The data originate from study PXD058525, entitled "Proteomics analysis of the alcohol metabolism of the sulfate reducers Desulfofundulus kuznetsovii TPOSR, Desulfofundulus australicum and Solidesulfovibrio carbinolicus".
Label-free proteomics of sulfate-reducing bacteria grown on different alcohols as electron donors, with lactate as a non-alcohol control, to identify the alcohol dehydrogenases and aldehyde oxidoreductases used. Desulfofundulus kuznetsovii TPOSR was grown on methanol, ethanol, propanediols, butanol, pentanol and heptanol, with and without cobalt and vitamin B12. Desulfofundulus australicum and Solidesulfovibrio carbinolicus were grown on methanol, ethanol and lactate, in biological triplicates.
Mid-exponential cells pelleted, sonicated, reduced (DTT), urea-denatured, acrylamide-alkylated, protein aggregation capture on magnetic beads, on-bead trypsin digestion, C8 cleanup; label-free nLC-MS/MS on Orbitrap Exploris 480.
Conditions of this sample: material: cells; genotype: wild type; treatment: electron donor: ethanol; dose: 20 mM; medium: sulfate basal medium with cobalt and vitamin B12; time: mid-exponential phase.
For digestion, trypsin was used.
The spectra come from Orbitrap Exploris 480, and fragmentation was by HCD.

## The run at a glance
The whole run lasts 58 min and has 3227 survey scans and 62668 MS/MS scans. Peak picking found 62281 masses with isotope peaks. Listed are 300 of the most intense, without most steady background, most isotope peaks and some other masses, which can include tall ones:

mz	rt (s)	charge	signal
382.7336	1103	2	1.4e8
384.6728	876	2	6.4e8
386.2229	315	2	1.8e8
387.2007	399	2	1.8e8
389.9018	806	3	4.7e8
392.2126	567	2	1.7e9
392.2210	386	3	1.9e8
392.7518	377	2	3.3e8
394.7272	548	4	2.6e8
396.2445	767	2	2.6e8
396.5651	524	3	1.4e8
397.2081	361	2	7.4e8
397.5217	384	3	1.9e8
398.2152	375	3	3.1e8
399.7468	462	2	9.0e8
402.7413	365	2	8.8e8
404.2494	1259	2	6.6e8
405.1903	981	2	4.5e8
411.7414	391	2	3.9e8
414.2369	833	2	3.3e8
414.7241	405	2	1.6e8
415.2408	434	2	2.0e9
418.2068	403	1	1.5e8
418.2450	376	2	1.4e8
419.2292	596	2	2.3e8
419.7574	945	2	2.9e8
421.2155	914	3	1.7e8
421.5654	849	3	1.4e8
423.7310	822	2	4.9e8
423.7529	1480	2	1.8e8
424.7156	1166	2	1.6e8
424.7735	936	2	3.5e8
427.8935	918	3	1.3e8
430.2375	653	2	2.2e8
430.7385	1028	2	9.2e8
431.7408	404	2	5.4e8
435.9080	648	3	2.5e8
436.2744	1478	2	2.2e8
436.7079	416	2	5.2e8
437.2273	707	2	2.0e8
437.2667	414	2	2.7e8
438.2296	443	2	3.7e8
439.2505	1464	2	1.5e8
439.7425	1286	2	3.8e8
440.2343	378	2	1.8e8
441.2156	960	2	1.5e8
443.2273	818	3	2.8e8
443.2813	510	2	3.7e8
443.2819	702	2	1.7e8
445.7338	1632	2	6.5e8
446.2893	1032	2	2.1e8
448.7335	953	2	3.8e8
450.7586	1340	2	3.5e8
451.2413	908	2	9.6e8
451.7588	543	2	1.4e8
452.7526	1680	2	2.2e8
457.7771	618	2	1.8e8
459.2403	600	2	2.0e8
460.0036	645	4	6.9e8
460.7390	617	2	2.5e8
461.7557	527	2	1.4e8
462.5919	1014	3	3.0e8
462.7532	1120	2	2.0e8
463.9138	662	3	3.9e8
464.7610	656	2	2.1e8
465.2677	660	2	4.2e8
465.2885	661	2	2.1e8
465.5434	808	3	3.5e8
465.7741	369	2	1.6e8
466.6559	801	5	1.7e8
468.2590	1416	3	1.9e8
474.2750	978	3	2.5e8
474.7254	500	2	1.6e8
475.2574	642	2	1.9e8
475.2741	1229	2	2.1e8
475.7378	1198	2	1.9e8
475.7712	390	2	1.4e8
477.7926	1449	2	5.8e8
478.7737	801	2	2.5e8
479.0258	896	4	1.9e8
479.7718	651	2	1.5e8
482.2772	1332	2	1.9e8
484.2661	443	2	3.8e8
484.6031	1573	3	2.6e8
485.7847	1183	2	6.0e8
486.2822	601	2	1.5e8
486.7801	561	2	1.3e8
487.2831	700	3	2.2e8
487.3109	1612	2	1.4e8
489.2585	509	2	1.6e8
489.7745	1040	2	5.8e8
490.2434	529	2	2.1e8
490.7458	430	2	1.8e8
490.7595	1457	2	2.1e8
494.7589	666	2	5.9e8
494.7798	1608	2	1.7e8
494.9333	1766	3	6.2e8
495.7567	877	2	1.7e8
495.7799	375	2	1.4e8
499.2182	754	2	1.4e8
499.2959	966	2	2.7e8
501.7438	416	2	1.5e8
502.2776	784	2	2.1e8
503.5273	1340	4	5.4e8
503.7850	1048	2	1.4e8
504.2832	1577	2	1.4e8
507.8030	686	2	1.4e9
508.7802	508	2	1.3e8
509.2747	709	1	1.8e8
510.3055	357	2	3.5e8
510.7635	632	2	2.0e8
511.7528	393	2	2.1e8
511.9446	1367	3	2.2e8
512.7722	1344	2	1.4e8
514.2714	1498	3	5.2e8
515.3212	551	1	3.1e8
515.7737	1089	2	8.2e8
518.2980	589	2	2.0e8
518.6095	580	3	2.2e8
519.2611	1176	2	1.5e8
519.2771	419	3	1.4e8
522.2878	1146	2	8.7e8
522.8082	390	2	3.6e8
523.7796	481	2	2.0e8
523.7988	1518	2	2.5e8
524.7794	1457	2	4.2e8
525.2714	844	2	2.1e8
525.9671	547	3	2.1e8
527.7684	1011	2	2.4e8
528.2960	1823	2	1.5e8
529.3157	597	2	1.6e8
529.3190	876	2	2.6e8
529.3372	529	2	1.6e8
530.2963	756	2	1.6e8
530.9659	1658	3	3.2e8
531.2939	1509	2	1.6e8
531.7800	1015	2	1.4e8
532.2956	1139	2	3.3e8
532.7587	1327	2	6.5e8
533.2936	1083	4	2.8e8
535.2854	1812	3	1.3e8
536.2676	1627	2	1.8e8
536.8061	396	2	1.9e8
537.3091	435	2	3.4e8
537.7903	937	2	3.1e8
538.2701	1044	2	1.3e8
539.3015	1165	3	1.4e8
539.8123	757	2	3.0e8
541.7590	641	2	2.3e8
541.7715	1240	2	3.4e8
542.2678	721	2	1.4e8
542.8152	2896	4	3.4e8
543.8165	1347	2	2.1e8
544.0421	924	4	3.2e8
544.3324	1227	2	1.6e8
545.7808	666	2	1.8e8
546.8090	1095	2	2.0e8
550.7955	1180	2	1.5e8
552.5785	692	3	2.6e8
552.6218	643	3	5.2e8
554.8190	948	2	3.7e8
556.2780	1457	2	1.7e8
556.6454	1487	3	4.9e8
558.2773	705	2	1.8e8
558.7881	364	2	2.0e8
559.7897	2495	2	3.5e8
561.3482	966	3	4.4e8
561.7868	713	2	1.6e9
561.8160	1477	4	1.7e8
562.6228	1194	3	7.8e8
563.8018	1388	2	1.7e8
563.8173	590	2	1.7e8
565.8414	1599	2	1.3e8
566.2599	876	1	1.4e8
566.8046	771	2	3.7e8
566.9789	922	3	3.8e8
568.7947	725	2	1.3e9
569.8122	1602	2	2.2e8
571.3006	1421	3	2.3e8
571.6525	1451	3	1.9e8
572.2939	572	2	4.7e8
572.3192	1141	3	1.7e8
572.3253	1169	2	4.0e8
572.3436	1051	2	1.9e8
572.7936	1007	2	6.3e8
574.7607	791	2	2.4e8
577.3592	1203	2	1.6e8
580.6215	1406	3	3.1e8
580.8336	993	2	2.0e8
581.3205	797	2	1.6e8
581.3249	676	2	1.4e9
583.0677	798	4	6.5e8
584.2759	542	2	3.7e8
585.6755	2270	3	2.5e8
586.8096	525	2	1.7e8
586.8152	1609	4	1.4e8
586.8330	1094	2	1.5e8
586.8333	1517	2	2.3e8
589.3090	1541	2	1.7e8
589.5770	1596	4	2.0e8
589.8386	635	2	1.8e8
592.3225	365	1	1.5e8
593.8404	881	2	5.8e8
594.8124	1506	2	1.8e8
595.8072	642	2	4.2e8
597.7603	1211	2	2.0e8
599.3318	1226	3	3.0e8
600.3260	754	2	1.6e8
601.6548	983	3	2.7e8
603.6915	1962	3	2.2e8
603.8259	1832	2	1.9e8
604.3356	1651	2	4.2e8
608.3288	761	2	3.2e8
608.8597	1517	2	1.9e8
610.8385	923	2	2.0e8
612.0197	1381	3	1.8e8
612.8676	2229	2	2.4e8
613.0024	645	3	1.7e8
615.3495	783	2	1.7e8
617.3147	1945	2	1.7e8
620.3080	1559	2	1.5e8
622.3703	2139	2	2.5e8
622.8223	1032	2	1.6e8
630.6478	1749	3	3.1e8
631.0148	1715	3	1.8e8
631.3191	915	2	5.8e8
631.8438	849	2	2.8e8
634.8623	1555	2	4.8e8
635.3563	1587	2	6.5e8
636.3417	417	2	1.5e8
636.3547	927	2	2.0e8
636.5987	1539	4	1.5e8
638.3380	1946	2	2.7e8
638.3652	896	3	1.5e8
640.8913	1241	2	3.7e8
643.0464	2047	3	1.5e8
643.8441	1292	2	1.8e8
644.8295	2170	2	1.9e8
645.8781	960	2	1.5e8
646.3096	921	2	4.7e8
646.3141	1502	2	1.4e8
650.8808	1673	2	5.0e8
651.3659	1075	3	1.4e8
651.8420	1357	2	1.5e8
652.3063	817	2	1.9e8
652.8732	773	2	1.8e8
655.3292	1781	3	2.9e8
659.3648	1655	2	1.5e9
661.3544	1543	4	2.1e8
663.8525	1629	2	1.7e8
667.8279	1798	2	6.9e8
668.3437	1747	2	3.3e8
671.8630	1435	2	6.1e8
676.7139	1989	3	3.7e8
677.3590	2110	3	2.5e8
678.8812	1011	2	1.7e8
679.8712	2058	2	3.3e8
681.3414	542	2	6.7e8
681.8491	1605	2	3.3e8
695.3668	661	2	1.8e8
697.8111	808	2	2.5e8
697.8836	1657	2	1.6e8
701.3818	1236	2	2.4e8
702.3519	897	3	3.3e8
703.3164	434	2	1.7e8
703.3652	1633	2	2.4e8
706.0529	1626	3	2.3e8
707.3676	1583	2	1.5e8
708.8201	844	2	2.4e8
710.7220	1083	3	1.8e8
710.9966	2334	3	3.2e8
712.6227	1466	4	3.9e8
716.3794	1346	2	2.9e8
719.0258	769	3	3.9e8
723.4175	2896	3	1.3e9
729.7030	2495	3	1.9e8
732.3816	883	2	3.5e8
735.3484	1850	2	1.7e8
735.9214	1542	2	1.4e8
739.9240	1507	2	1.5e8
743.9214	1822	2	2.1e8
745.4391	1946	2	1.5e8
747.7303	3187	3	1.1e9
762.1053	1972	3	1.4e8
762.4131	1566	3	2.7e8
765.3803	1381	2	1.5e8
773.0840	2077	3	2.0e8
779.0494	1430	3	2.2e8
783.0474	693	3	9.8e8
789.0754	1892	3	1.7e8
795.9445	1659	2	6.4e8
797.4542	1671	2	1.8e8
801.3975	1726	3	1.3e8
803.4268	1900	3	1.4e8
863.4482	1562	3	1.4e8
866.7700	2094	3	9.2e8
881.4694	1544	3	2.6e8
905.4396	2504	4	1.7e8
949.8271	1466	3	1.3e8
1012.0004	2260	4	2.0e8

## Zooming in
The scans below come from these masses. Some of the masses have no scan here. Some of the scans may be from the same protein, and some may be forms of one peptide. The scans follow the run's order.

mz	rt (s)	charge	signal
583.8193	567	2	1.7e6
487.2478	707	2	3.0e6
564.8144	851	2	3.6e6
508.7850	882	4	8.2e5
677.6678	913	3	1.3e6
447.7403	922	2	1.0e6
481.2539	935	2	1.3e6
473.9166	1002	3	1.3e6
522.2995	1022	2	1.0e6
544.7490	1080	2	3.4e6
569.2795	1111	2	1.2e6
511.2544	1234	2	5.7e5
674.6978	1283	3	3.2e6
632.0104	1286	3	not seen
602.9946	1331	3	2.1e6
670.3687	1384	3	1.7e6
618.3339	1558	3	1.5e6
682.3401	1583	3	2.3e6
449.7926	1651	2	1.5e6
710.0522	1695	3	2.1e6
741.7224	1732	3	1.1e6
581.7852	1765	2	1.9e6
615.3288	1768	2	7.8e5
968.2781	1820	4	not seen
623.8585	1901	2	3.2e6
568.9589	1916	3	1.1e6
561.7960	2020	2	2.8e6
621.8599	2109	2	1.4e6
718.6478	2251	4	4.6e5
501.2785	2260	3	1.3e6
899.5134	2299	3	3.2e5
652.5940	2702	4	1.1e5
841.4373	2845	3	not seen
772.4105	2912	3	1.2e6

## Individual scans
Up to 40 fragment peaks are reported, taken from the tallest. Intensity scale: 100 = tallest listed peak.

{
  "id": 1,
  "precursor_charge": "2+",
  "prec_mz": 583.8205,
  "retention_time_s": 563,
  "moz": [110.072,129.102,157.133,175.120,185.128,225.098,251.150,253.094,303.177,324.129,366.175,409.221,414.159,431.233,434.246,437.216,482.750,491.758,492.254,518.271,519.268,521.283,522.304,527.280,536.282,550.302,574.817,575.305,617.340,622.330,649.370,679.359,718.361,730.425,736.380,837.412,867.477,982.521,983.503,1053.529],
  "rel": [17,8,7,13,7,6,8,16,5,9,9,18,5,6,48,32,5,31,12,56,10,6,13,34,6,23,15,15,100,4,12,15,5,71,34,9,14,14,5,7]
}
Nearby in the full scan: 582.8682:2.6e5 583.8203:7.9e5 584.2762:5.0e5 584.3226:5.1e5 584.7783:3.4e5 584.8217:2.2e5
Best match: IADHLVSQQR
Confidence: almost certain
Source protein: Uncharacterized protein (C3Y92_02580, A0A4V0YQG1, Solidesulfovibrio carbinolicus)
Fragment annotation:
175.12,y1
303.18,y2
431.23,y3
518.27,y4
617.34,y5
730.43,y6
867.48,y7
434.25,y7^2
982.52,y8
491.76,y8^2
527.28,y9^2
185.13,b2
437.22,b4
550.30,b5
649.37,b6
482.75,y8-18^2
157.13,a2
409.22,a4
522.30,a5
574.82,prec-18^2
575.31,prec-17^2
225.10,int DH-28
251.15,int HL
253.09,int DH
110.07,imm. H
Another precursor seems to contribute: ESNTGGTFAQR, charge 2, m/z 584.28; its peaks: y4 521.28, y5 622.33, y6 679.36, y7 736.38

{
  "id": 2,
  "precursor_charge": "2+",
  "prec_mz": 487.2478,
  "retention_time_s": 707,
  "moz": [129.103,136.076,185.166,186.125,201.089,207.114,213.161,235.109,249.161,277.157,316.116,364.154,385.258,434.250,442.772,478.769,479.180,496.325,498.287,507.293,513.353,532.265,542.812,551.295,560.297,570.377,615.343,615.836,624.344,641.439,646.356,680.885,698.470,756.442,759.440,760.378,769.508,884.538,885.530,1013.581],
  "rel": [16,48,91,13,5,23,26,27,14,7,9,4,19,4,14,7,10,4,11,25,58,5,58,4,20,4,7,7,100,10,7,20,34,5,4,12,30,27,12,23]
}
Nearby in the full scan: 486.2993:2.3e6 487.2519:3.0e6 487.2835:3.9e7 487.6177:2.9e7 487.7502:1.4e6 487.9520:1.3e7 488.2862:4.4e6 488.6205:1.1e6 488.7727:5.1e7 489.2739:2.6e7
Best match: NVDIHYGR
Confidence: highly likely
Source protein: Branched-chain amino acid ABC transporter ATP-binding protein (livF, A0A4P6HHA7, Solidesulfovibrio carbinolicus)
Fragment annotation:
532.27,y4
760.38,y6
186.13,a2
136.08,imm. Y
Another precursor seems to contribute: VLYAEDAGKPLRK, charge 3, m/z 487.28; its peaks: b2 213.16, y4 513.35, y6 698.47, y7 769.51, y9 1013.58

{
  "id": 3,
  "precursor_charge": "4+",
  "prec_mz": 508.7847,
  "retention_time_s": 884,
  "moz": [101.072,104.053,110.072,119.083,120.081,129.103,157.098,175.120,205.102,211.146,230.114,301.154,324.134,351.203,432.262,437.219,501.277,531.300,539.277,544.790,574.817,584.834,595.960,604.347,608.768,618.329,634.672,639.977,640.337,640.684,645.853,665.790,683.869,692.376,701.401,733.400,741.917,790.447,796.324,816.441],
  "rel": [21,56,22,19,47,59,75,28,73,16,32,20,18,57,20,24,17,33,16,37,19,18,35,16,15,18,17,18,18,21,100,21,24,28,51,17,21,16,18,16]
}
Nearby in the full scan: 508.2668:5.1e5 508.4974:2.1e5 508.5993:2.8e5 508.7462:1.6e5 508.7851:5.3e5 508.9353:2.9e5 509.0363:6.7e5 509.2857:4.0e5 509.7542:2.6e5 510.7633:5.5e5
Best match: IADHLVSQQRLPQNGTVR
Confidence: highly likely
Source protein: Uncharacterized protein (C3Y92_02580, A0A4V0YQG1, Solidesulfovibrio carbinolicus)
Fragment annotation:
175.12,y1
432.26,y4
584.83,y10^2
692.38,y12^2
741.92,y13^2
640.34,y17^3
437.22,b4
574.82,b10^2
683.87,y12-17^2
733.40,y13-17^2
101.07,imm. Q
110.07,imm. H

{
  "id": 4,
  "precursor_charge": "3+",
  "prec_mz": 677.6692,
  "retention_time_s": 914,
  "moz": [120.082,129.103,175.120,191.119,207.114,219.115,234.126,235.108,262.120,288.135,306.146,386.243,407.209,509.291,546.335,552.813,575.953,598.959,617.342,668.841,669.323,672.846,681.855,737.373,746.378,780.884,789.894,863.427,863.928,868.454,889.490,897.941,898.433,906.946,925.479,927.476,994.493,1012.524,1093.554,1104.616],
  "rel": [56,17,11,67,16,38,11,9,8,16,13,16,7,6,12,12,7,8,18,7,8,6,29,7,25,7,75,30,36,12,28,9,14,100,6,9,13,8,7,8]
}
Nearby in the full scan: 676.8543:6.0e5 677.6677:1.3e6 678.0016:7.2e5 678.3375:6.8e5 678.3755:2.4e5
Best match: AFSFSEEESKGSQATAAKR
Confidence: almost certain
Source protein: Curli assembly protein CsgG (C3Y92_02600, A0A4P6HI52, Solidesulfovibrio carbinolicus)
Fragment annotation:
175.12,y1
546.34,y5
889.49,y9
509.29,y10^2
1104.62,y11
552.81,y11^2
681.86,y13^2
746.38,y14^2
789.89,y15^2
863.43,y16^2
575.95,y16^3
906.95,y17^2
219.12,b2
306.15,b3
672.85,y13-18^2
737.37,y14-18^2
780.88,y15-18^2
897.94,y17-18^2
898.43,y17-17^2
288.14,b3-18
191.12,a2
207.11,int FS-28
235.11,int FS
120.08,imm. F
863.93,y16^2+i

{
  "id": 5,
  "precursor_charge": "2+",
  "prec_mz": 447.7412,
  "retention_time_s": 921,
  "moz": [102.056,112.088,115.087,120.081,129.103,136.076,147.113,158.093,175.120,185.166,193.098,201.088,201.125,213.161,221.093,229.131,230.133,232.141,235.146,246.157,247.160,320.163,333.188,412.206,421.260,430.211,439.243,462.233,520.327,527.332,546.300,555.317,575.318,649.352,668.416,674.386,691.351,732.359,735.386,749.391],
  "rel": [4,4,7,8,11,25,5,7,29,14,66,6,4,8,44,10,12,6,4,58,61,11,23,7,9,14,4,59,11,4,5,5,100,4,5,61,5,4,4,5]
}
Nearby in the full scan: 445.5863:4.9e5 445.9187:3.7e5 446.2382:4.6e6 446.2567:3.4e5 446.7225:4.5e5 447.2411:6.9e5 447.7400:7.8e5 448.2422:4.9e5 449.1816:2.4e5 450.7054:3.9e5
Best match: GYVLETGR
Confidence: almost certain
Source protein: Branched-chain amino acid ABC transporter ATP-binding protein (livF, A0A4P6HHA7, Solidesulfovibrio carbinolicus)
Fragment annotation:
175.12,y1
232.14,y2
333.19,y3
462.23,y4
575.32,y5
674.39,y6
221.09,b2
320.16,b3
158.09,y1-17
193.10,a2
185.17,int VL-28
213.16,int VL
102.06,imm. E
112.09,imm. R-17
136.08,imm. Y

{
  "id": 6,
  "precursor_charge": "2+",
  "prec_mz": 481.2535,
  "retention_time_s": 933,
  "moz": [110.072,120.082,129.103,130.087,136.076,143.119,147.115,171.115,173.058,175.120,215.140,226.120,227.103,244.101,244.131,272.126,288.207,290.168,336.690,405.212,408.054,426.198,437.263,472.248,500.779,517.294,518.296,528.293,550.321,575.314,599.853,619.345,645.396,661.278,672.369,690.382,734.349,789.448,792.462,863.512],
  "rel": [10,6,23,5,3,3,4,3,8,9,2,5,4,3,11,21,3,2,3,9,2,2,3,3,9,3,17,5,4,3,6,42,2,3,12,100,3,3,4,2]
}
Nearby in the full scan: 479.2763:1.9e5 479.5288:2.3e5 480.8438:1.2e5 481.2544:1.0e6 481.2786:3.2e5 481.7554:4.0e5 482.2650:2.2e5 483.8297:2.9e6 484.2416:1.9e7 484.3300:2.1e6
Best match: DGVATLTER
Confidence: almost certain
Source protein: Peptidase M16 (C3Y92_12385, A0A4P6HLB9, Solidesulfovibrio carbinolicus)
Fragment annotation:
175.12,y1
405.21,y3
518.30,y4
619.35,y5
690.38,y6
789.45,y7
173.06,b2
272.13,b3
672.37,y6-18
336.69,y6-18^2
426.20,b5-18
244.13,a3
472.25,prec-18^2
143.12,int VA-28
171.12,int VA
215.14,int TL

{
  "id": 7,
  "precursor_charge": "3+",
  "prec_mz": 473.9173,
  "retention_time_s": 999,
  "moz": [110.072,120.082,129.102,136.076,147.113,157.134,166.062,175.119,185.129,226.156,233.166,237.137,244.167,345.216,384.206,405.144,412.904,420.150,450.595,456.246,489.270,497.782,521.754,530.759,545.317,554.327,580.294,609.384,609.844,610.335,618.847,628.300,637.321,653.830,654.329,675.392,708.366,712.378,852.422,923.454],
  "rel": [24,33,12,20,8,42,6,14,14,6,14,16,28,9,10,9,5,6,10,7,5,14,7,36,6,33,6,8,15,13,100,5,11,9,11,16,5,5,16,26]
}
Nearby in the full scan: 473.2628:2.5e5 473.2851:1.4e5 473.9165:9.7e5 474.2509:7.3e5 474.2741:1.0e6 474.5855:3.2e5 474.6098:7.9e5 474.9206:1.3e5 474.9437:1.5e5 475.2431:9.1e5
Best match: LFVHAGSAYETPK
Confidence: almost certain
Source protein: Peptidase M16 (C3Y92_12385, A0A4P6HLB9, Solidesulfovibrio carbinolicus)
Fragment annotation:
147.11,y1
244.17,y2
345.22,y3
637.32,y5
708.37,y6
852.42,y8
923.45,y9
530.76,y10^2
580.29,y11^2
653.83,y12^2
712.38,b7
129.10,y1-18
226.16,y2-18
456.25,y4-18
521.75,y10-18^2
233.17,a2
237.14,int VH
384.21,int FVH
110.07,imm. H
120.08,imm. F
136.08,imm. Y
654.33,y12^2+i

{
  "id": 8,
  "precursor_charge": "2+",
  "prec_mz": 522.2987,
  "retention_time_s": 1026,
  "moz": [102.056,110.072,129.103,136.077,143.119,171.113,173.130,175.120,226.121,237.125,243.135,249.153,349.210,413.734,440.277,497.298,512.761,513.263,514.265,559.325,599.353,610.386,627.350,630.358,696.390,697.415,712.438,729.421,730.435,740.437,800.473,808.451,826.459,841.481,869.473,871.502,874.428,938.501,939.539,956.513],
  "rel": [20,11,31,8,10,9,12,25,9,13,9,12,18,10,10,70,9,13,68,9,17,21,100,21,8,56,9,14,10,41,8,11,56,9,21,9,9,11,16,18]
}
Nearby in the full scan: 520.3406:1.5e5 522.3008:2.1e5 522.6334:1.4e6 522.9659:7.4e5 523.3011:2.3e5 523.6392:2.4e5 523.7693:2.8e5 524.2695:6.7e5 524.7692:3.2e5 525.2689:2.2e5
Best match: ATAAVAELAAR
Confidence: highly likely
Source protein: Carbamoyltransferase (hypF, A0A4P6HQA9, Solidesulfovibrio carbinolicus)
Fragment annotation:
175.12,y1
559.33,y5
630.36,y6
729.42,y7
800.47,y8
871.50,y9
869.47,b10
226.12,b3-18
841.48,a10
102.06,imm. E
Another precursor seems to contribute: REVEILESLGHKR, charge 3, m/z 522.63; its peaks: y3 440.28, y4 497.30, b4 514.27, b5 627.35, y6 697.42, b6 740.44, y7 826.46, y8 939.54, b8 956.51

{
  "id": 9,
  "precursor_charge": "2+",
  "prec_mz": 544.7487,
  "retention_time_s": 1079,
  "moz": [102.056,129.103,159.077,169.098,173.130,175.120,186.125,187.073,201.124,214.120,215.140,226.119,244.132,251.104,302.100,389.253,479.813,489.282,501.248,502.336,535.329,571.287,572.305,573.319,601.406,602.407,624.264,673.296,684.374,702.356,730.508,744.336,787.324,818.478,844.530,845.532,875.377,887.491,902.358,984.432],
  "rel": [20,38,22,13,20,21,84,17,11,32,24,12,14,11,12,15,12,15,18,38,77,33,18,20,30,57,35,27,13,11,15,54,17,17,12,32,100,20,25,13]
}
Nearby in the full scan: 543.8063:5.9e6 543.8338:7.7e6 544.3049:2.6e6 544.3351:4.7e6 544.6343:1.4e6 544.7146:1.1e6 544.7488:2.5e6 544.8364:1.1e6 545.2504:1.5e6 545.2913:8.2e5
Best match: NVMAGDYYR
Confidence: almost certain
Source protein: Peptidase M16 (C3Y92_12385, A0A4P6HLB9, Solidesulfovibrio carbinolicus)
Fragment annotation:
175.12,y1
501.25,y3
673.30,y5
744.34,y6
875.38,y7
214.12,b2
186.13,a2
Another precursor seems to contribute: ELDKVILTR, charge 2, m/z 543.83; its peaks: y3 389.25, y4 502.34, y5 601.41, y7 844.53

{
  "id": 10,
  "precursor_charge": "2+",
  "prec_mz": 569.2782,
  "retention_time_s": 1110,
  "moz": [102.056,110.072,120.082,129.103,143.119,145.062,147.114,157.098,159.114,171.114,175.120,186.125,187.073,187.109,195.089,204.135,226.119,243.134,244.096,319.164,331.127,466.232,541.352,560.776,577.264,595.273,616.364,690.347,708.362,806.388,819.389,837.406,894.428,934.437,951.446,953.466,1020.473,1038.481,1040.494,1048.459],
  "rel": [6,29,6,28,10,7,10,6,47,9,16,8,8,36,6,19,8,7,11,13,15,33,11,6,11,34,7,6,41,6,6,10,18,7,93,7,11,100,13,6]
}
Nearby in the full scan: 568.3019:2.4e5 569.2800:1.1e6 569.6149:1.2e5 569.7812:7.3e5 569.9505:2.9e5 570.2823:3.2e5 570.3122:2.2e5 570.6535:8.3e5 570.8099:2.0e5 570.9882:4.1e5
Best match: VSGGEIEFDGK
Confidence: almost certain
Source protein: Branched-chain amino acid ABC transporter ATP-binding protein (livF, A0A4P6HHA7, Solidesulfovibrio carbinolicus)
Fragment annotation:
147.11,y1
204.14,y2
319.16,y3
466.23,y4
595.27,y5
708.36,y6
837.41,y7
894.43,y8
951.45,y9
1038.48,y10
187.11,b2
819.39,b8
129.10,y1-18
186.13,y2-18
577.26,y5-18
690.35,y6-18
1020.47,y10-18
226.12,b3-18
159.11,a2
145.06,int SG
187.07,int GE
243.13,int EI
244.10,int GGE
331.13,int SGGE
102.06,imm. E
120.08,imm. F

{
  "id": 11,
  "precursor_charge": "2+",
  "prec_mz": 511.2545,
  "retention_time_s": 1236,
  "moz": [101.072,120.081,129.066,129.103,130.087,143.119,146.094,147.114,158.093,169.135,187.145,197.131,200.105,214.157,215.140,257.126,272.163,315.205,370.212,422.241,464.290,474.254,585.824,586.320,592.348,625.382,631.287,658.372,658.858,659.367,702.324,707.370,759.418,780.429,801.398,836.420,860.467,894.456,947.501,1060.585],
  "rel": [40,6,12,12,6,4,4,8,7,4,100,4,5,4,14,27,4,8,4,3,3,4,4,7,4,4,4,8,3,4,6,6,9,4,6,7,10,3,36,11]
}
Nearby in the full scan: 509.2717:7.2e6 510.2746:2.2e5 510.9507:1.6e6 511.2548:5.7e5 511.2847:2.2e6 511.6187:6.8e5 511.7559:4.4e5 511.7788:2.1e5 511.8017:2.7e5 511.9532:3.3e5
Best match: NAEDGLFGAK
Confidence: highly likely
Source protein: Peptidase M16 (C3Y92_12385, A0A4P6HLB9, Solidesulfovibrio carbinolicus)
Fragment annotation:
147.11,y1
422.24,y4
592.35,y6
707.37,y7
836.42,y8
129.10,y1-18
130.09,y1-17
158.09,a2
120.08,imm. F
Another precursor seems to contribute: TLGAQISTTGHFAVK, charge 3, m/z 510.95; its peaks: b2 215.14, b3 272.16, y4 464.29, y6 658.37, y7 759.42, y8 860.47, y9 947.50, y10 1060.59

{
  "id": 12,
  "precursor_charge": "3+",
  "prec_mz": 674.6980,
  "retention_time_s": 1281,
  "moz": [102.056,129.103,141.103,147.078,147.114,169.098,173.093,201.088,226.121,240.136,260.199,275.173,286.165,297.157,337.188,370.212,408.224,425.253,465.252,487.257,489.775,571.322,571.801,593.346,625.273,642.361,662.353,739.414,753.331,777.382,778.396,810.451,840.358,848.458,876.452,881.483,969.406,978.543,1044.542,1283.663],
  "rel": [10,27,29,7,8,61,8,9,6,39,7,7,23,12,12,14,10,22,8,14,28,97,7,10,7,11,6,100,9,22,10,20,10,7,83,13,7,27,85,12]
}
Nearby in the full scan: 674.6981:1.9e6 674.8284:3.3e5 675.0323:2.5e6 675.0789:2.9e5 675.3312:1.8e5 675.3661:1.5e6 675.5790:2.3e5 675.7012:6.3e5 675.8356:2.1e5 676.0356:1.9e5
Best match: KGVTFEDVPAPAAPAPGAAKQ
Confidence: almost certain
Source protein: Protein-export membrane protein SecG (C3Y92_08385, A0A4P6HKS3, Solidesulfovibrio carbinolicus)
Fragment annotation:
147.08,y1
275.17,y2
571.32,y6
286.17,y6^2
642.36,y7
739.41,y8
370.21,y8^2
810.45,y9
881.48,y10
978.54,y11
489.78,y11^2
662.35,b6
777.38,b7
876.45,b8
487.26,b9^2
1044.54,b10
1283.66,b13
169.10,b2-17
848.46,a8
226.12,int APG
240.14,int APA
297.16,int APGA
337.19,int PAPA
408.22,int PAPAA
425.25,int PGAAK
465.25,int PAPGAA
102.06,imm. E

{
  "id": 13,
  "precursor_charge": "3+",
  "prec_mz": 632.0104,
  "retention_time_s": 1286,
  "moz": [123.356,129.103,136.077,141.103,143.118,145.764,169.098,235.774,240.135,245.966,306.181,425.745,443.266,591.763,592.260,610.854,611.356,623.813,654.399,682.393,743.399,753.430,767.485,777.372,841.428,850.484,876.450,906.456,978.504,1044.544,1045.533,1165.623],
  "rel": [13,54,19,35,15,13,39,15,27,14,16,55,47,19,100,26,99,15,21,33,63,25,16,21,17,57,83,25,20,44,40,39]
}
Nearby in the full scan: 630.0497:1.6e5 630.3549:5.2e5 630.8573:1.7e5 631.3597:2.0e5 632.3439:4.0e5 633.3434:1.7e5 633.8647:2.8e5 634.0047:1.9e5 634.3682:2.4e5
Relative to scan 12, this peptide measures about 128.06 Da lighter. The peaks in common include scan 12's b8 and b10. Moved by the same mass, divided by the ion's charge: scan 12's y6 to 443.27 (y5 here), y8 to 611.36 (y7 here), y8^2 to 306.18 (y7^2 here), y9 to 682.39 (y8 here), y10 to 753.43 (y9 here).
Best match: KGVTFEDVPAPAAPAPGAAK
Confidence: highly likely
Source protein: Protein-export membrane protein SecG (C3Y92_08385, A0A4P6HKS3, Solidesulfovibrio carbinolicus)
Fragment annotation:
443.27,y5
611.36,y7
306.18,y7^2
682.39,y8
753.43,y9
850.48,y10
425.75,y10^2
876.45,b8
1044.54,b10
129.10,y1-18
169.10,b2-17
240.14,int APA

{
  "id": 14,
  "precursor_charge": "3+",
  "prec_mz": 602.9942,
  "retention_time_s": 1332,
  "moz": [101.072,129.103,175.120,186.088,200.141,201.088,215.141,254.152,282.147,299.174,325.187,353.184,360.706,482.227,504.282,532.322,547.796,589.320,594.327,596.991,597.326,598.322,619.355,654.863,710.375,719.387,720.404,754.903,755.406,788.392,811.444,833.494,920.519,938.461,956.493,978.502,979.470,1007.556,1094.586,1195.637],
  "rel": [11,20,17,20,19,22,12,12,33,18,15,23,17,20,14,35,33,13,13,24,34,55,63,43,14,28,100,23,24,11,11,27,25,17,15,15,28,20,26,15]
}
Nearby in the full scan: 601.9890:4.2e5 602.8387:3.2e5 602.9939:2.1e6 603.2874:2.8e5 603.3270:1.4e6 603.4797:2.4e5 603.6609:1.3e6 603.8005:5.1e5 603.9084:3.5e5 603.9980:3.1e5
Best match: QGLAELTSSSLTSGTAKR
Confidence: almost certain
Source protein: Peptidase M16 (C3Y92_12385, A0A4P6HLB9, Solidesulfovibrio carbinolicus)
Fragment annotation:
175.12,y1
532.32,y5
619.36,y6
720.40,y7
360.71,y7^2
833.49,y8
920.52,y9
1007.56,y10
504.28,y10^2
1094.59,y11
547.80,y11^2
1195.64,y12
598.32,y12^2
654.86,y13^2
719.39,y14^2
754.90,y15^2
811.44,y16^2
186.09,b2
299.17,b3
589.32,y12-18^2
710.38,y14-18^2
282.15,b3-17
353.18,b4-17
482.23,b5-17
594.33,b6-18
101.07,a1
596.99,prec-18^3
200.14,int AK
201.09,int AE
215.14,int LT
597.33,prec-18^3+i
755.41,y15^2+i

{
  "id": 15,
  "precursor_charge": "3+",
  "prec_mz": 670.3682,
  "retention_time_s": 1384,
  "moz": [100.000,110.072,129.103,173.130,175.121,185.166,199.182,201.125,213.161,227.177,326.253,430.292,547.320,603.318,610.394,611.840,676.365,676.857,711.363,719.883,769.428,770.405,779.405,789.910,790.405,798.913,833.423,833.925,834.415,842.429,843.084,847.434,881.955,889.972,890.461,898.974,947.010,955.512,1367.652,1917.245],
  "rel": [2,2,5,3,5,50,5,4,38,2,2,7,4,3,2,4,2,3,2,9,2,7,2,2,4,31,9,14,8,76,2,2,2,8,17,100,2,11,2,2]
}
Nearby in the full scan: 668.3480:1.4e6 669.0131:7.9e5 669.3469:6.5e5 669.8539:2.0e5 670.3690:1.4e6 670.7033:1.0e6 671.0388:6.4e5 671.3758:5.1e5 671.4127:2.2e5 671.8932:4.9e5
Best match: VLLSGTSEELLANHDVRR
Confidence: almost certain
Source protein: Branched-chain amino acid ABC transporter ATP-binding protein (livF, A0A4P6HHA7, Solidesulfovibrio carbinolicus)
Fragment annotation:
175.12,y1
430.29,y3
547.32,y9^2
611.84,y10^2
676.37,y11^2
719.88,y12^2
770.41,y13^2
798.91,y14^2
842.43,y15^2
898.97,y16^2
955.51,y17^2
213.16,b2
790.41,b15^2
779.41,y6-17
711.36,y12-17^2
789.91,y14-18^2
833.42,y15-18^2
833.93,y15-17^2
889.97,y16-18^2
890.46,y16-17^2
947.01,y17-17^2
185.17,a2
173.13,int LS-28
199.18,int LL-28
201.13,int LS
227.18,int LL
110.07,imm. H

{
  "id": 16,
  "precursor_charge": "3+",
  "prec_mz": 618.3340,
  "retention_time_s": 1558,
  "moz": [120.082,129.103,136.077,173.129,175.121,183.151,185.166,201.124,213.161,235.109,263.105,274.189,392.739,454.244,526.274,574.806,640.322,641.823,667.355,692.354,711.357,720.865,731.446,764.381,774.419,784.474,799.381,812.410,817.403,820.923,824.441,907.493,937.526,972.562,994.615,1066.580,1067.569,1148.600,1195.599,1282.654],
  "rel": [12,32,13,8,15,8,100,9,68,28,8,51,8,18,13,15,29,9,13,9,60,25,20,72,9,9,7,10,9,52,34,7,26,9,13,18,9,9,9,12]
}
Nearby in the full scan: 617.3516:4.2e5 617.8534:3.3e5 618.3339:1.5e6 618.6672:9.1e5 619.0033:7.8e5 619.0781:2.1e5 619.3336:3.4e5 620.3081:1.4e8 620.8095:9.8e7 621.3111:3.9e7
Against scan 15, the neutral mass is about 156.10 Da lighter. The peaks in common include that scan's b2 and y1. Moved by the same mass, divided by the ion's charge: scan 15's y3 to 274.19 (y2 here), y12^2 to 641.82 (y11^2 here), y13^2 to 692.35 (y12^2 here), y14^2 to 720.87 (y13^2 here), y15^2 to 764.38 (y14^2 here).
Best match: VLLSGTSEELLANHDVR
Confidence: almost certain
Source protein: Branched-chain amino acid ABC transporter ATP-binding protein (livF, A0A4P6HHA7, Solidesulfovibrio carbinolicus)
Fragment annotation:
175.12,y1
274.19,y2
526.27,y4
640.32,y5
711.36,y6
824.44,y7
937.53,y8
1066.58,y9
1195.60,y10
1282.65,y11
641.82,y11^2
692.35,y12^2
720.87,y13^2
764.38,y14^2
820.92,y15^2
213.16,b2
812.41,y15-17^2
185.17,a2
173.13,int LS-28
201.12,int LS

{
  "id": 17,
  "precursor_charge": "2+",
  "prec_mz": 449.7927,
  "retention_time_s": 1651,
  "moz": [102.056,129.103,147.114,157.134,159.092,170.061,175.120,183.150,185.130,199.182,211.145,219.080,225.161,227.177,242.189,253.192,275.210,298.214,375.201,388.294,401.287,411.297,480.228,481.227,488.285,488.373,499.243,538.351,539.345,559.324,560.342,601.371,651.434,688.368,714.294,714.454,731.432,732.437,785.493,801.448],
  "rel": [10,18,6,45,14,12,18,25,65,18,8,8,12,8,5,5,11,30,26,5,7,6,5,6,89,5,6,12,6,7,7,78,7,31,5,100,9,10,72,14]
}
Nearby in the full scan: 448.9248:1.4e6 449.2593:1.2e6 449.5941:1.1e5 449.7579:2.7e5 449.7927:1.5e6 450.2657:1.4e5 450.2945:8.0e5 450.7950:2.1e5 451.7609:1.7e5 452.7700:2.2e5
Best match: IALLLAER
Confidence: almost certain
Source protein: Curli assembly protein CsgG (C3Y92_02600, A0A4P6HI52, Solidesulfovibrio carbinolicus)
Fragment annotation:
175.12,y1
375.20,y3
488.29,y4
601.37,y5
714.45,y6
785.49,y7
185.13,b2
298.21,b3
411.30,b4
157.13,a2
199.18,int LL-28
227.18,int LL
102.06,imm. E

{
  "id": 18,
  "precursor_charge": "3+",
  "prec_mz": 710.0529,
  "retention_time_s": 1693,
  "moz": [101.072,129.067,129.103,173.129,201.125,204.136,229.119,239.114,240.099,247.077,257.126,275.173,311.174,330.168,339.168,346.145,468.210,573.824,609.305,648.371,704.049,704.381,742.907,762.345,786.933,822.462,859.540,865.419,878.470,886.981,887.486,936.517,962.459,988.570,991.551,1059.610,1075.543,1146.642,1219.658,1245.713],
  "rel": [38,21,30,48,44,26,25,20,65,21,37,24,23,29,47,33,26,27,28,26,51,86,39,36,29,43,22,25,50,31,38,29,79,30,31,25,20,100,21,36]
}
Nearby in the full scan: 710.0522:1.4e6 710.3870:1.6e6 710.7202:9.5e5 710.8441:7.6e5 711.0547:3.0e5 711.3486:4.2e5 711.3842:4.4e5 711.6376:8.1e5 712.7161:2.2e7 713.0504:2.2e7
Best match: QQVEAAQQVSAETLKELAGK
Confidence: almost certain
Source protein: Peptidase M16 (C3Y92_12385, A0A4P6HLB9, Solidesulfovibrio carbinolicus)
Fragment annotation:
204.14,y2
275.17,y3
859.54,y8
988.57,y9
1059.61,y10
1146.64,y11
573.82,y11^2
1245.71,y12
786.93,y15^2
822.46,y16^2
886.98,y17^2
936.52,y18^2
257.13,b2
129.10,y1-18
742.91,y14-17^2
878.47,y17-17^2
991.55,y19-18^2
239.11,b2-18
240.10,b2-17
339.17,b3-17
468.21,b4-17
609.31,b6-18
865.42,b8-18
101.07,a1
704.05,prec-18^3
704.38,prec-17^3
129.07,int AG
201.13,int VE-28
229.12,int VE
887.49,y17^2+i
Another precursor seems to contribute: MDVISISEDAAGGR, charge 2, m/z 710.84; its peaks: b2 247.08, b3 346.15, y8 762.35, y10 962.46, y11 1075.54

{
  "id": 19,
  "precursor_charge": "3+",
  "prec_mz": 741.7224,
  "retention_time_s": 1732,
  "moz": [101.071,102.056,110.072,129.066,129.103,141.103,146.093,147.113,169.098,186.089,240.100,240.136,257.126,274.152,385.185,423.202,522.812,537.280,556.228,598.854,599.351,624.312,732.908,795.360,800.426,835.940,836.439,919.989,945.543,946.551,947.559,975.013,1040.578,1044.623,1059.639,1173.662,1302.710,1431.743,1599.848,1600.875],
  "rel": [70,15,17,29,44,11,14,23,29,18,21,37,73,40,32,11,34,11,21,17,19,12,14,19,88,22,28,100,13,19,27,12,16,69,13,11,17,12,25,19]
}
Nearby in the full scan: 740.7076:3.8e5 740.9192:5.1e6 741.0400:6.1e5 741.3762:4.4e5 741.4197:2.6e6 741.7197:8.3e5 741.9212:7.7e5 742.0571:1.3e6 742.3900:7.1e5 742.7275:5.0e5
Best match: AGQQPAAPAEEEPSLMDKILK
Confidence: almost certain
Source protein: Uncharacterized protein (C3Y92_02580, A0A4V0YQG1, Solidesulfovibrio carbinolicus)
Fragment annotation:
147.11,y1
947.56,y8
1044.62,y9
522.81,y9^2
1173.66,y10
1302.71,y11
1431.74,y12
1599.85,y14
800.43,y14^2
835.94,y15^2
919.99,y17^2
129.07,b2
257.13,b3
385.19,b4
624.31,b7
129.10,y1-18
975.01,y18-18^2
240.10,b3-17
101.07,a2
141.10,int PA-28
169.10,int PA
186.09,int GQ
240.14,int PAA
556.23,int PAEEE
102.06,imm. E
836.44,y15^2+i

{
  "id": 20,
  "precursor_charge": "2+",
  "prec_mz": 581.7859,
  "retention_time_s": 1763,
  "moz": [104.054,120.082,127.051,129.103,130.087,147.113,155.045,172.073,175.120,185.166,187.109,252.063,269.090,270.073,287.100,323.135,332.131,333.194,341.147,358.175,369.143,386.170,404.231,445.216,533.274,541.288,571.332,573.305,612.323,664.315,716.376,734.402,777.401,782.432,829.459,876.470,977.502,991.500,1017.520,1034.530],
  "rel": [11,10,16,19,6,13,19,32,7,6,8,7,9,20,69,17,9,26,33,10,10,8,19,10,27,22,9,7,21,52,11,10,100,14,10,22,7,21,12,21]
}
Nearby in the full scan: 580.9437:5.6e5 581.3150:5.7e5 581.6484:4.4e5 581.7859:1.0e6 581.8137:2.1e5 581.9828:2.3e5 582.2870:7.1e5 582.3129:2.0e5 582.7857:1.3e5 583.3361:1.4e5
Best match: GNDVLMEAWK
Confidence: almost certain
Source protein: Uncharacterized protein (C3Y92_02580, A0A4V0YQG1, Solidesulfovibrio carbinolicus)
Fragment annotation:
147.11,y1
333.19,y2
404.23,y3
533.27,y4
664.32,y5
777.40,y6
876.47,y7
991.50,y8
172.07,b2
287.10,b3
386.17,b4
129.10,y1-18
130.09,y1-17
155.05,b2-17
269.09,b3-18
270.07,b3-17
369.14,b4-17
358.18,a4
332.13,int MEA
445.22,int LMEA
104.05,imm. M

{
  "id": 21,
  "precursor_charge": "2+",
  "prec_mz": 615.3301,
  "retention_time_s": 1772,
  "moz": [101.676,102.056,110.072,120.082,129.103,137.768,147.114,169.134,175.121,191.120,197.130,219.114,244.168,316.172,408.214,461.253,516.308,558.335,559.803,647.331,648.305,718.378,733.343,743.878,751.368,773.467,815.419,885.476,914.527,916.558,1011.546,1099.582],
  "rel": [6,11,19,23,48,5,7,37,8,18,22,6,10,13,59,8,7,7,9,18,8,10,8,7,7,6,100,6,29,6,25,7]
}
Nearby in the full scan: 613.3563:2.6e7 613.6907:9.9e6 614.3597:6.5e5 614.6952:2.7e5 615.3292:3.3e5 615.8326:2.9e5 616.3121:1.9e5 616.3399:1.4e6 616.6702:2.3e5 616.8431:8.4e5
Best match: AFPVPAWGQTR
Confidence: almost certain
Source protein: Peptidase M16 (C3Y92_12385, A0A4P6HLB9, Solidesulfovibrio carbinolicus)
Fragment annotation:
175.12,y1
461.25,y4
647.33,y5
718.38,y6
815.42,y7
408.21,y7^2
1011.55,y9
219.11,b2
316.17,b3
191.12,a2
169.13,int PV-28
197.13,int PV
120.08,imm. F

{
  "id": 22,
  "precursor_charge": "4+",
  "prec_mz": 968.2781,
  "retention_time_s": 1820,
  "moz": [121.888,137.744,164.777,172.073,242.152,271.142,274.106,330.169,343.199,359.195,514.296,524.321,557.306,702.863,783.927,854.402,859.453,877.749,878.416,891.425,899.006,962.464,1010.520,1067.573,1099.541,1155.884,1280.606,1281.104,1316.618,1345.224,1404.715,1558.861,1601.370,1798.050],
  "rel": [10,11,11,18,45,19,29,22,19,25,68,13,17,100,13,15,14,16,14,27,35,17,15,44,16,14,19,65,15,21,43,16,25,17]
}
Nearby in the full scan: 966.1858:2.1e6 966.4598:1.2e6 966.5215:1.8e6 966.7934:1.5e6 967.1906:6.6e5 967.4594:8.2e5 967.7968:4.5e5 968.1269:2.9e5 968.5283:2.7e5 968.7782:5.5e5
Best match: LQTLDVPMGATVQGTLTVKDGKLVPPAEGGPAVDPGAAAK
Confidence: about even
Source protein: Uncharacterized protein (C3Y92_02580, A0A4V0YQG1, Solidesulfovibrio carbinolicus), if the peptide is right
Fragment annotation:
514.30,y6
1010.52,y12
1404.72,y16
702.86,y16^2
1067.57,y34^3
242.15,b2
343.20,b3
271.14,int GAAA
330.17,int TLD

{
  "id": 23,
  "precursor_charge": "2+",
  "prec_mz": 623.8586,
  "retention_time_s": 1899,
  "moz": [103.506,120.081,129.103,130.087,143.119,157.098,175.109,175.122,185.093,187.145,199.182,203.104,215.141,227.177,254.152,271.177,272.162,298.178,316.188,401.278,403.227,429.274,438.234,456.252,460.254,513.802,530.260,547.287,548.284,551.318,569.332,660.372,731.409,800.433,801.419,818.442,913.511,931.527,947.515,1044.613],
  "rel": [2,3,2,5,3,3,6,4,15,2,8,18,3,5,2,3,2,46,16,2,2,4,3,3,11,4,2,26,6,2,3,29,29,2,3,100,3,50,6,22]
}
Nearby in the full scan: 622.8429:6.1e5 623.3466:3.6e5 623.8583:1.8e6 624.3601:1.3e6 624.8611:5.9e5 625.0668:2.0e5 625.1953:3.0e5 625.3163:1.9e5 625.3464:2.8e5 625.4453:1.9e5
Best match: TTLLSAISGVER
Confidence: almost certain
Source protein: Branched-chain amino acid ABC transporter ATP-binding protein (livF, A0A4P6HHA7, Solidesulfovibrio carbinolicus)
Fragment annotation:
175.12,y1
460.25,y4
547.29,y5
660.37,y6
731.41,y7
818.44,y8
931.53,y9
1044.61,y10
203.10,b2
316.19,b3
429.27,b4
530.26,y5-17
800.43,y8-18
801.42,y8-17
913.51,y9-18
513.80,y10-18^2
185.09,b2-18
298.18,b3-18
569.33,b6-18
175.11,a2
401.28,a4
129.10,int GV-28
157.10,int GV
187.15,int TL-28
199.18,int LL-28
215.14,int TL
227.18,int LL
254.15,int LSA-18
272.16,int LSA

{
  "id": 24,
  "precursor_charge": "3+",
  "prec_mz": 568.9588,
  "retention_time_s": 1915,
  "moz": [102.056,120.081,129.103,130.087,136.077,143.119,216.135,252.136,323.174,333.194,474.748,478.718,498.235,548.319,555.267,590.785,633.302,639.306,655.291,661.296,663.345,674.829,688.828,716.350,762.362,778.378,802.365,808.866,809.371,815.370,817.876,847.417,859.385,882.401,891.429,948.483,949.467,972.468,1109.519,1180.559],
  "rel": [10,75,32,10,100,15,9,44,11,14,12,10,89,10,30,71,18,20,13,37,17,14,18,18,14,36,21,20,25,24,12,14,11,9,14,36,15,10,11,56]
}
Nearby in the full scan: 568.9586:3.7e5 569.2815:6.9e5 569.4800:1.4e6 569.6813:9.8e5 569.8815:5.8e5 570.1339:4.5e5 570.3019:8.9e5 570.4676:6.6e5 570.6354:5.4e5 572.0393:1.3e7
Best match: no confident match

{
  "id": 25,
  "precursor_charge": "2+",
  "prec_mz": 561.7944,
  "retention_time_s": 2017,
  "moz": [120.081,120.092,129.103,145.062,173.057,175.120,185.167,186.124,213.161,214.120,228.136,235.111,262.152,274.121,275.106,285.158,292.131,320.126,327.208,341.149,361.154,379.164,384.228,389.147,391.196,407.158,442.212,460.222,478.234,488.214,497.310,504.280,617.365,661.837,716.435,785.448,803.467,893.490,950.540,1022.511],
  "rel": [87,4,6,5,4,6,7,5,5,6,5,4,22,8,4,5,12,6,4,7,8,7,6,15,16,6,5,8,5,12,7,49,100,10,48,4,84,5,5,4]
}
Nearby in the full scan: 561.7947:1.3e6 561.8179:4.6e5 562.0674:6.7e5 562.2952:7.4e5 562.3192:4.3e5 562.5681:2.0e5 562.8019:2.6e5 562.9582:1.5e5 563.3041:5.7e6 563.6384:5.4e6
Best match: DGFSRASARR
Confidence: highly likely
Source protein: Uncharacterized protein (C3Y92_10040, A0A4P6HK87, Solidesulfovibrio carbinolicus)
Fragment annotation:
175.12,y1
716.44,y6
803.47,y7
950.54,y8
504.28,y9^2
173.06,b2
320.13,b3
407.16,b4
785.45,y7-18
389.15,b4-18
145.06,a2
292.13,a3
379.16,a4
235.11,int FS
120.08,imm. F

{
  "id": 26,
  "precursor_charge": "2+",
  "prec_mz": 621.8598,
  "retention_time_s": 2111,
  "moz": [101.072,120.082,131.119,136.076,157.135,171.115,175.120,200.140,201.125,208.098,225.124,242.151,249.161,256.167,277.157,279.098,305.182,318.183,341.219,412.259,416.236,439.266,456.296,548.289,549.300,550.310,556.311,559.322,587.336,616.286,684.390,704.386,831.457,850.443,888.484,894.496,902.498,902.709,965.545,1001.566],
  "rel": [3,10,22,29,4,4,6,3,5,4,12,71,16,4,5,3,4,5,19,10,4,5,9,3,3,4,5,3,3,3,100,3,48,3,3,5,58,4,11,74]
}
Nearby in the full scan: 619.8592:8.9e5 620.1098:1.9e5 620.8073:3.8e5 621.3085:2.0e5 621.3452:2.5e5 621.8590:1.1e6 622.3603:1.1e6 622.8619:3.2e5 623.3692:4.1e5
Best match: LQVAFPMPALR
Confidence: almost certain
Source protein: Peptidase M16 (C3Y92_12385, A0A4P6HLB9, Solidesulfovibrio carbinolicus)
Fragment annotation:
175.12,y1
456.30,y4
587.34,y5
684.39,y6
831.46,y7
416.24,y7^2
902.50,y8
1001.57,y9
242.15,b2
341.22,b3
412.26,b4
559.32,b5
439.27,y4-17
225.12,b2-17
171.12,int VA
318.18,int VAF
101.07,imm. Q
120.08,imm. F

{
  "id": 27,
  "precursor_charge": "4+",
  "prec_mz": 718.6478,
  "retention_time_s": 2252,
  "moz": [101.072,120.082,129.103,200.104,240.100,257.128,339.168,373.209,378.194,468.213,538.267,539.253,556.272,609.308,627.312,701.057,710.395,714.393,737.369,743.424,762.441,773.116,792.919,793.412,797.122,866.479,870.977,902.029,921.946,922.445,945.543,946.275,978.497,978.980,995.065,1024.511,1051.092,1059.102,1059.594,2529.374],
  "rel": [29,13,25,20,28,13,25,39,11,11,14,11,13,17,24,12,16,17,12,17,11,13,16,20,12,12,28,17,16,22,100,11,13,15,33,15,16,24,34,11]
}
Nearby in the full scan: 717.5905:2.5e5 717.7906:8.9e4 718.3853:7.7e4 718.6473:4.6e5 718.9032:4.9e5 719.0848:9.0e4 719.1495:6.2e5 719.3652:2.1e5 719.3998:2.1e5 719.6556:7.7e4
Best match: QQVEAAQQVSAETLKELAGKYLLPEK
Confidence: highly likely
Source protein: Peptidase M16 (C3Y92_12385, A0A4P6HLB9, Solidesulfovibrio carbinolicus)
Fragment annotation:
373.21,y3
762.44,y6
902.03,y16^2
945.54,y17^2
995.07,y18^2
1059.10,y19^2
257.13,b2
556.27,b5
627.31,b6
129.10,y1-18
240.10,b2-17
339.17,b3-17
468.21,b4-17
538.27,b5-18
539.25,b5-17
609.31,b6-18
737.37,b7-18
101.07,a1
714.39,prec-17^4
200.10,int AQ

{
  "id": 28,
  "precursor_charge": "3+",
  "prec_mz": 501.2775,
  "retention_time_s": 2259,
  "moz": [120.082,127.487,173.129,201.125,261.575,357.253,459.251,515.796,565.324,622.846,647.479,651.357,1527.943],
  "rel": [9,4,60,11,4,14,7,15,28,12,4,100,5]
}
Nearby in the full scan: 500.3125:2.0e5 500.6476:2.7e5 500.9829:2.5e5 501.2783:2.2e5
Best match: SLGDVIAAAFRPER
Confidence: highly likely
Source protein: Peptidase M16 (C3Y92_12385, A0A4P6HLB9, Solidesulfovibrio carbinolicus)
Fragment annotation:
459.25,y8^2
515.80,y9^2
565.32,y10^2
622.85,y11^2
651.36,y12^2
201.13,b2
173.13,a2
120.08,imm. F

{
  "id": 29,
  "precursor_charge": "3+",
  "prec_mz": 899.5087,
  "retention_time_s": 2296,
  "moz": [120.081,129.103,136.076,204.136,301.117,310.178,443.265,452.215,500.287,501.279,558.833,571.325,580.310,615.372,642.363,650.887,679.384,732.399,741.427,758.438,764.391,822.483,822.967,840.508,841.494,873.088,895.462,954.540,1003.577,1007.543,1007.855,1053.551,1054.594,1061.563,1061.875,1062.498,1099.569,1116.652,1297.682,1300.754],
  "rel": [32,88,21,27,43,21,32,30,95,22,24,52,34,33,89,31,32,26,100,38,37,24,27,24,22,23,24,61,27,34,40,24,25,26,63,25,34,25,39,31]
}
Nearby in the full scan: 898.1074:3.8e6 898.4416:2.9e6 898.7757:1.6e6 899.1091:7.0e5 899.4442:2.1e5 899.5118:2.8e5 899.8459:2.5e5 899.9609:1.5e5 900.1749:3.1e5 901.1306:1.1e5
Best match: VKPDPAAPGGLLLAVDEVNVVAAGPAAGK
Confidence: highly likely
Source protein: Uncharacterized protein (C3Y92_02580, A0A4V0YQG1, Solidesulfovibrio carbinolicus)
Fragment annotation:
204.14,y2
443.27,y5
500.29,y6
571.33,y7
642.36,y8
741.43,y9
840.51,y10
954.54,y11
1297.68,y14
679.38,b7
1116.65,b12
558.83,b12^2
615.37,b13^2
650.89,b14^2
129.10,y1-18
1054.59,b22-18^2
452.22,int PDPAA

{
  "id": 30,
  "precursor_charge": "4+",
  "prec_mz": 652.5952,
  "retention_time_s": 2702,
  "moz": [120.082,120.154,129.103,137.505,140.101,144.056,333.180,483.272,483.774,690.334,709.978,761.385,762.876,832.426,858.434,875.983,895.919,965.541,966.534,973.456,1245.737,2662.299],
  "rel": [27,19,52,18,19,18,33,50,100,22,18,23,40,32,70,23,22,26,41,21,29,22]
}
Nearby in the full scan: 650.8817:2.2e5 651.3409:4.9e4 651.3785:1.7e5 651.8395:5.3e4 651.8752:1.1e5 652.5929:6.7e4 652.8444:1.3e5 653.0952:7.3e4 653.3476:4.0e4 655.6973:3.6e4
Best match: LGLDVVKDMIFGAKFDPAELDGEK
Confidence: about even
Source protein: Peptidase M16 (C3Y92_12385, A0A4P6HLB9, Solidesulfovibrio carbinolicus), if the peptide is right
Fragment annotation:
333.18,y3
690.33,y6
858.43,y8
973.46,y9
129.10,y1-18
120.08,imm. F

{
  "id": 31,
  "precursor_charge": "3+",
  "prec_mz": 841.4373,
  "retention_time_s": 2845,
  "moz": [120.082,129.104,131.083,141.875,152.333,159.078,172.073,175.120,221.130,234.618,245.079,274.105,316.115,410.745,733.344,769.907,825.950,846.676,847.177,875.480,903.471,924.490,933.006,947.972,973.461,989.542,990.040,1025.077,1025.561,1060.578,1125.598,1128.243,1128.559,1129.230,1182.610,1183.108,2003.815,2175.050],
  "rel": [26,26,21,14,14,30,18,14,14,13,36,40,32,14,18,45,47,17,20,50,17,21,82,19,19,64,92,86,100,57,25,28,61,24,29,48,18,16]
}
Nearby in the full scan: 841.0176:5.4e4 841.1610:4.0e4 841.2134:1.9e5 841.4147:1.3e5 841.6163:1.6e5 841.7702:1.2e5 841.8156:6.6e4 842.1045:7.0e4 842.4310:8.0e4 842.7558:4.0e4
Best match: SADEAALDVLSGLLAGDETSRLYR
Confidence: highly likely
Source protein: Peptidase M16 (C3Y92_12385, A0A4P6HLB9, Solidesulfovibrio carbinolicus)
Fragment annotation:
175.12,y1
924.49,y7
825.95,y15^2
875.48,y16^2
933.01,y17^2
989.54,y18^2
1060.58,y20^2
1182.61,y22^2
159.08,b2
274.11,b3
131.08,a2
316.12,int ADE
990.04,y18^2+i
1183.11,y22^2+i

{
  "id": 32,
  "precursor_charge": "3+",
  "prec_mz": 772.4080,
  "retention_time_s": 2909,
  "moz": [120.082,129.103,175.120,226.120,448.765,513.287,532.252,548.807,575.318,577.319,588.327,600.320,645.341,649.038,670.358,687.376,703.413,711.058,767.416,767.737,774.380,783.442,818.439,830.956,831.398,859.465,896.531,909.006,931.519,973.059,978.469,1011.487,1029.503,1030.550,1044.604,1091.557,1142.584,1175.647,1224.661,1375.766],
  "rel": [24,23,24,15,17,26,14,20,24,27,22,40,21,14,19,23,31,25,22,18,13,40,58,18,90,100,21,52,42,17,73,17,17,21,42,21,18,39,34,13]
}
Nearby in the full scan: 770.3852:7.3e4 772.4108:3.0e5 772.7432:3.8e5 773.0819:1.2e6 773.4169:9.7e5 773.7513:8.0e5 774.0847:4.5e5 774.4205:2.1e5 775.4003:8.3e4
Best match: VRADEVLLEAGALFGELQNDR
Confidence: almost certain
Source protein: Peptidase M16 (C3Y92_12385, A0A4P6HLB9, Solidesulfovibrio carbinolicus)
Fragment annotation:
175.12,y1
532.25,y4
645.34,y5
774.38,y6
831.40,y7
978.47,y8
1091.56,y9
670.36,b6
783.44,b7
896.53,b8
448.77,b8^2
513.29,b9^2
548.81,b10^2
577.32,b11^2
1224.66,b12
120.08,imm. F
Another precursor seems to contribute: WADKVGGDISIMLLDKASLER, charge 3, m/z 773.08; its peaks: y5 575.32, b5 600.32, y6 703.41, y7 818.44, b10 1029.50, y10 1175.65, y12 1375.77

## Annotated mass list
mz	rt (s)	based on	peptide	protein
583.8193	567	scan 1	IADHLVSQQR	Uncharacterized protein (A0A4V0YQG1)
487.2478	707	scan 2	NVDIHYGR	livF
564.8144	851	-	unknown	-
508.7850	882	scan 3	IADHLVSQQRLPQNGTVR	Uncharacterized protein (A0A4V0YQG1)
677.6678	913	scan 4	AFSFSEEESKGSQATAAKR	Curli assembly protein CsgG (A0A4P6HI52)
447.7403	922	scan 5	GYVLETGR	livF
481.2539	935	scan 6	DGVATLTER	Peptidase M16 (A0A4P6HLB9)
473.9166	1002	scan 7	LFVHAGSAYETPK	Peptidase M16 (A0A4P6HLB9)
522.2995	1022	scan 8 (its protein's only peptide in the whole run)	ATAAVAELAAR	hypF (rests on one peptide)
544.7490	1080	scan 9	NVMAGDYYR	Peptidase M16 (A0A4P6HLB9)
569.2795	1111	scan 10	VSGGEIEFDGK	livF
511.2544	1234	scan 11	NAEDGLFGAK	Peptidase M16 (A0A4P6HLB9)
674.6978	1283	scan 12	KGVTFEDVPAPAAPAPGAAKQ	Protein-export membrane protein SecG (A0A4P6HKS3)
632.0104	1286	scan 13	KGVTFEDVPAPAAPAPGAAK	Protein-export membrane protein SecG (A0A4P6HKS3)
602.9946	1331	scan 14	QGLAELTSSSLTSGTAKR	Peptidase M16 (A0A4P6HLB9)
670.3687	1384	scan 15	VLLSGTSEELLANHDVRR	livF
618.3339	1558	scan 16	VLLSGTSEELLANHDVR	livF
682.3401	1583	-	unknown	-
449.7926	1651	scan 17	IALLLAER	Curli assembly protein CsgG (A0A4P6HI52)
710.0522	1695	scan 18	QQVEAAQQVSAETLKELAGK	Peptidase M16 (A0A4P6HLB9)
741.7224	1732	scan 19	AGQQPAAPAEEEPSLMDKILK	Uncharacterized protein (A0A4V0YQG1)
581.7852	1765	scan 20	GNDVLMEAWK	Uncharacterized protein (A0A4V0YQG1)
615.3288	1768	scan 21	AFPVPAWGQTR	Peptidase M16 (A0A4P6HLB9)
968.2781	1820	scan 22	LQTLDVPMGATVQGTLTVKDGKLVPPAEGGPAVDPGAAAK (uncertain)	Uncharacterized protein (A0A4V0YQG1), if the peptide is right
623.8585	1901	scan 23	TTLLSAISGVER	livF
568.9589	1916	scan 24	unknown	-
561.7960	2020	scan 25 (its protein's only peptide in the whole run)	DGFSRASARR	Uncharacterized protein (A0A4P6HK87) (rests on one peptide)
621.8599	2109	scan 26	LQVAFPMPALR	Peptidase M16 (A0A4P6HLB9)
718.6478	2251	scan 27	QQVEAAQQVSAETLKELAGKYLLPEK	Peptidase M16 (A0A4P6HLB9)
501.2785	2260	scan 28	SLGDVIAAAFRPER	Peptidase M16 (A0A4P6HLB9)
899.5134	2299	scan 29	VKPDPAAPGGLLLAVDEVNVVAAGPAAGK	Uncharacterized protein (A0A4V0YQG1)
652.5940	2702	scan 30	LGLDVVKDMIFGAKFDPAELDGEK (uncertain)	Peptidase M16 (A0A4P6HLB9), if the peptide is right
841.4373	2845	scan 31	SADEAALDVLSGLLAGDETSRLYR	Peptidase M16 (A0A4P6HLB9)
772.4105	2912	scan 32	VRADEVLLEAGALFGELQNDR	Peptidase M16 (A0A4P6HLB9)

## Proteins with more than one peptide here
- Scans 1, 3, 19, 20 and 29: 5 peptides of Uncharacterized protein (C3Y92_02580, A0A4V0YQG1, Solidesulfovibrio carbinolicus). These scans cover residues 28-37, 47-64, 69-97 and 163-183 of its 187 residues. Scan 22 may belong here too.
- Scans 2, 5, 10, 15, 16 and 23: 6 peptides of Branched-chain amino acid ABC transporter ATP-binding protein (livF, A0A4P6HHA7, Solidesulfovibrio carbinolicus). These scans cover residues 6-13, 41-63 and 205-230 of its 239 residues.
- Scans 4 and 17: 2 peptides of Curli assembly protein CsgG (C3Y92_02600, A0A4P6HI52, Solidesulfovibrio carbinolicus). These scans cover residues 22-40 and 60-67 of its 213 residues.
- Scans 6, 7, 9, 11, 14, 18, 21, 26, 27, 28, 31 and 32: 12 peptides of Peptidase M16 (C3Y92_12385, A0A4P6HLB9, Solidesulfovibrio carbinolicus). These scans cover residues 52-64, 216-236, 266-300, 366-375, 412-425, 512-529, 684-703, 806-814 and 841-866 of its 874 residues. Scan 30 may belong here too.
- Scans 12 and 13: 2 peptides of Protein-export membrane protein SecG (C3Y92_08385, A0A4P6HKS3, Solidesulfovibrio carbinolicus). These scans cover residues 107-127 of its 127 residues.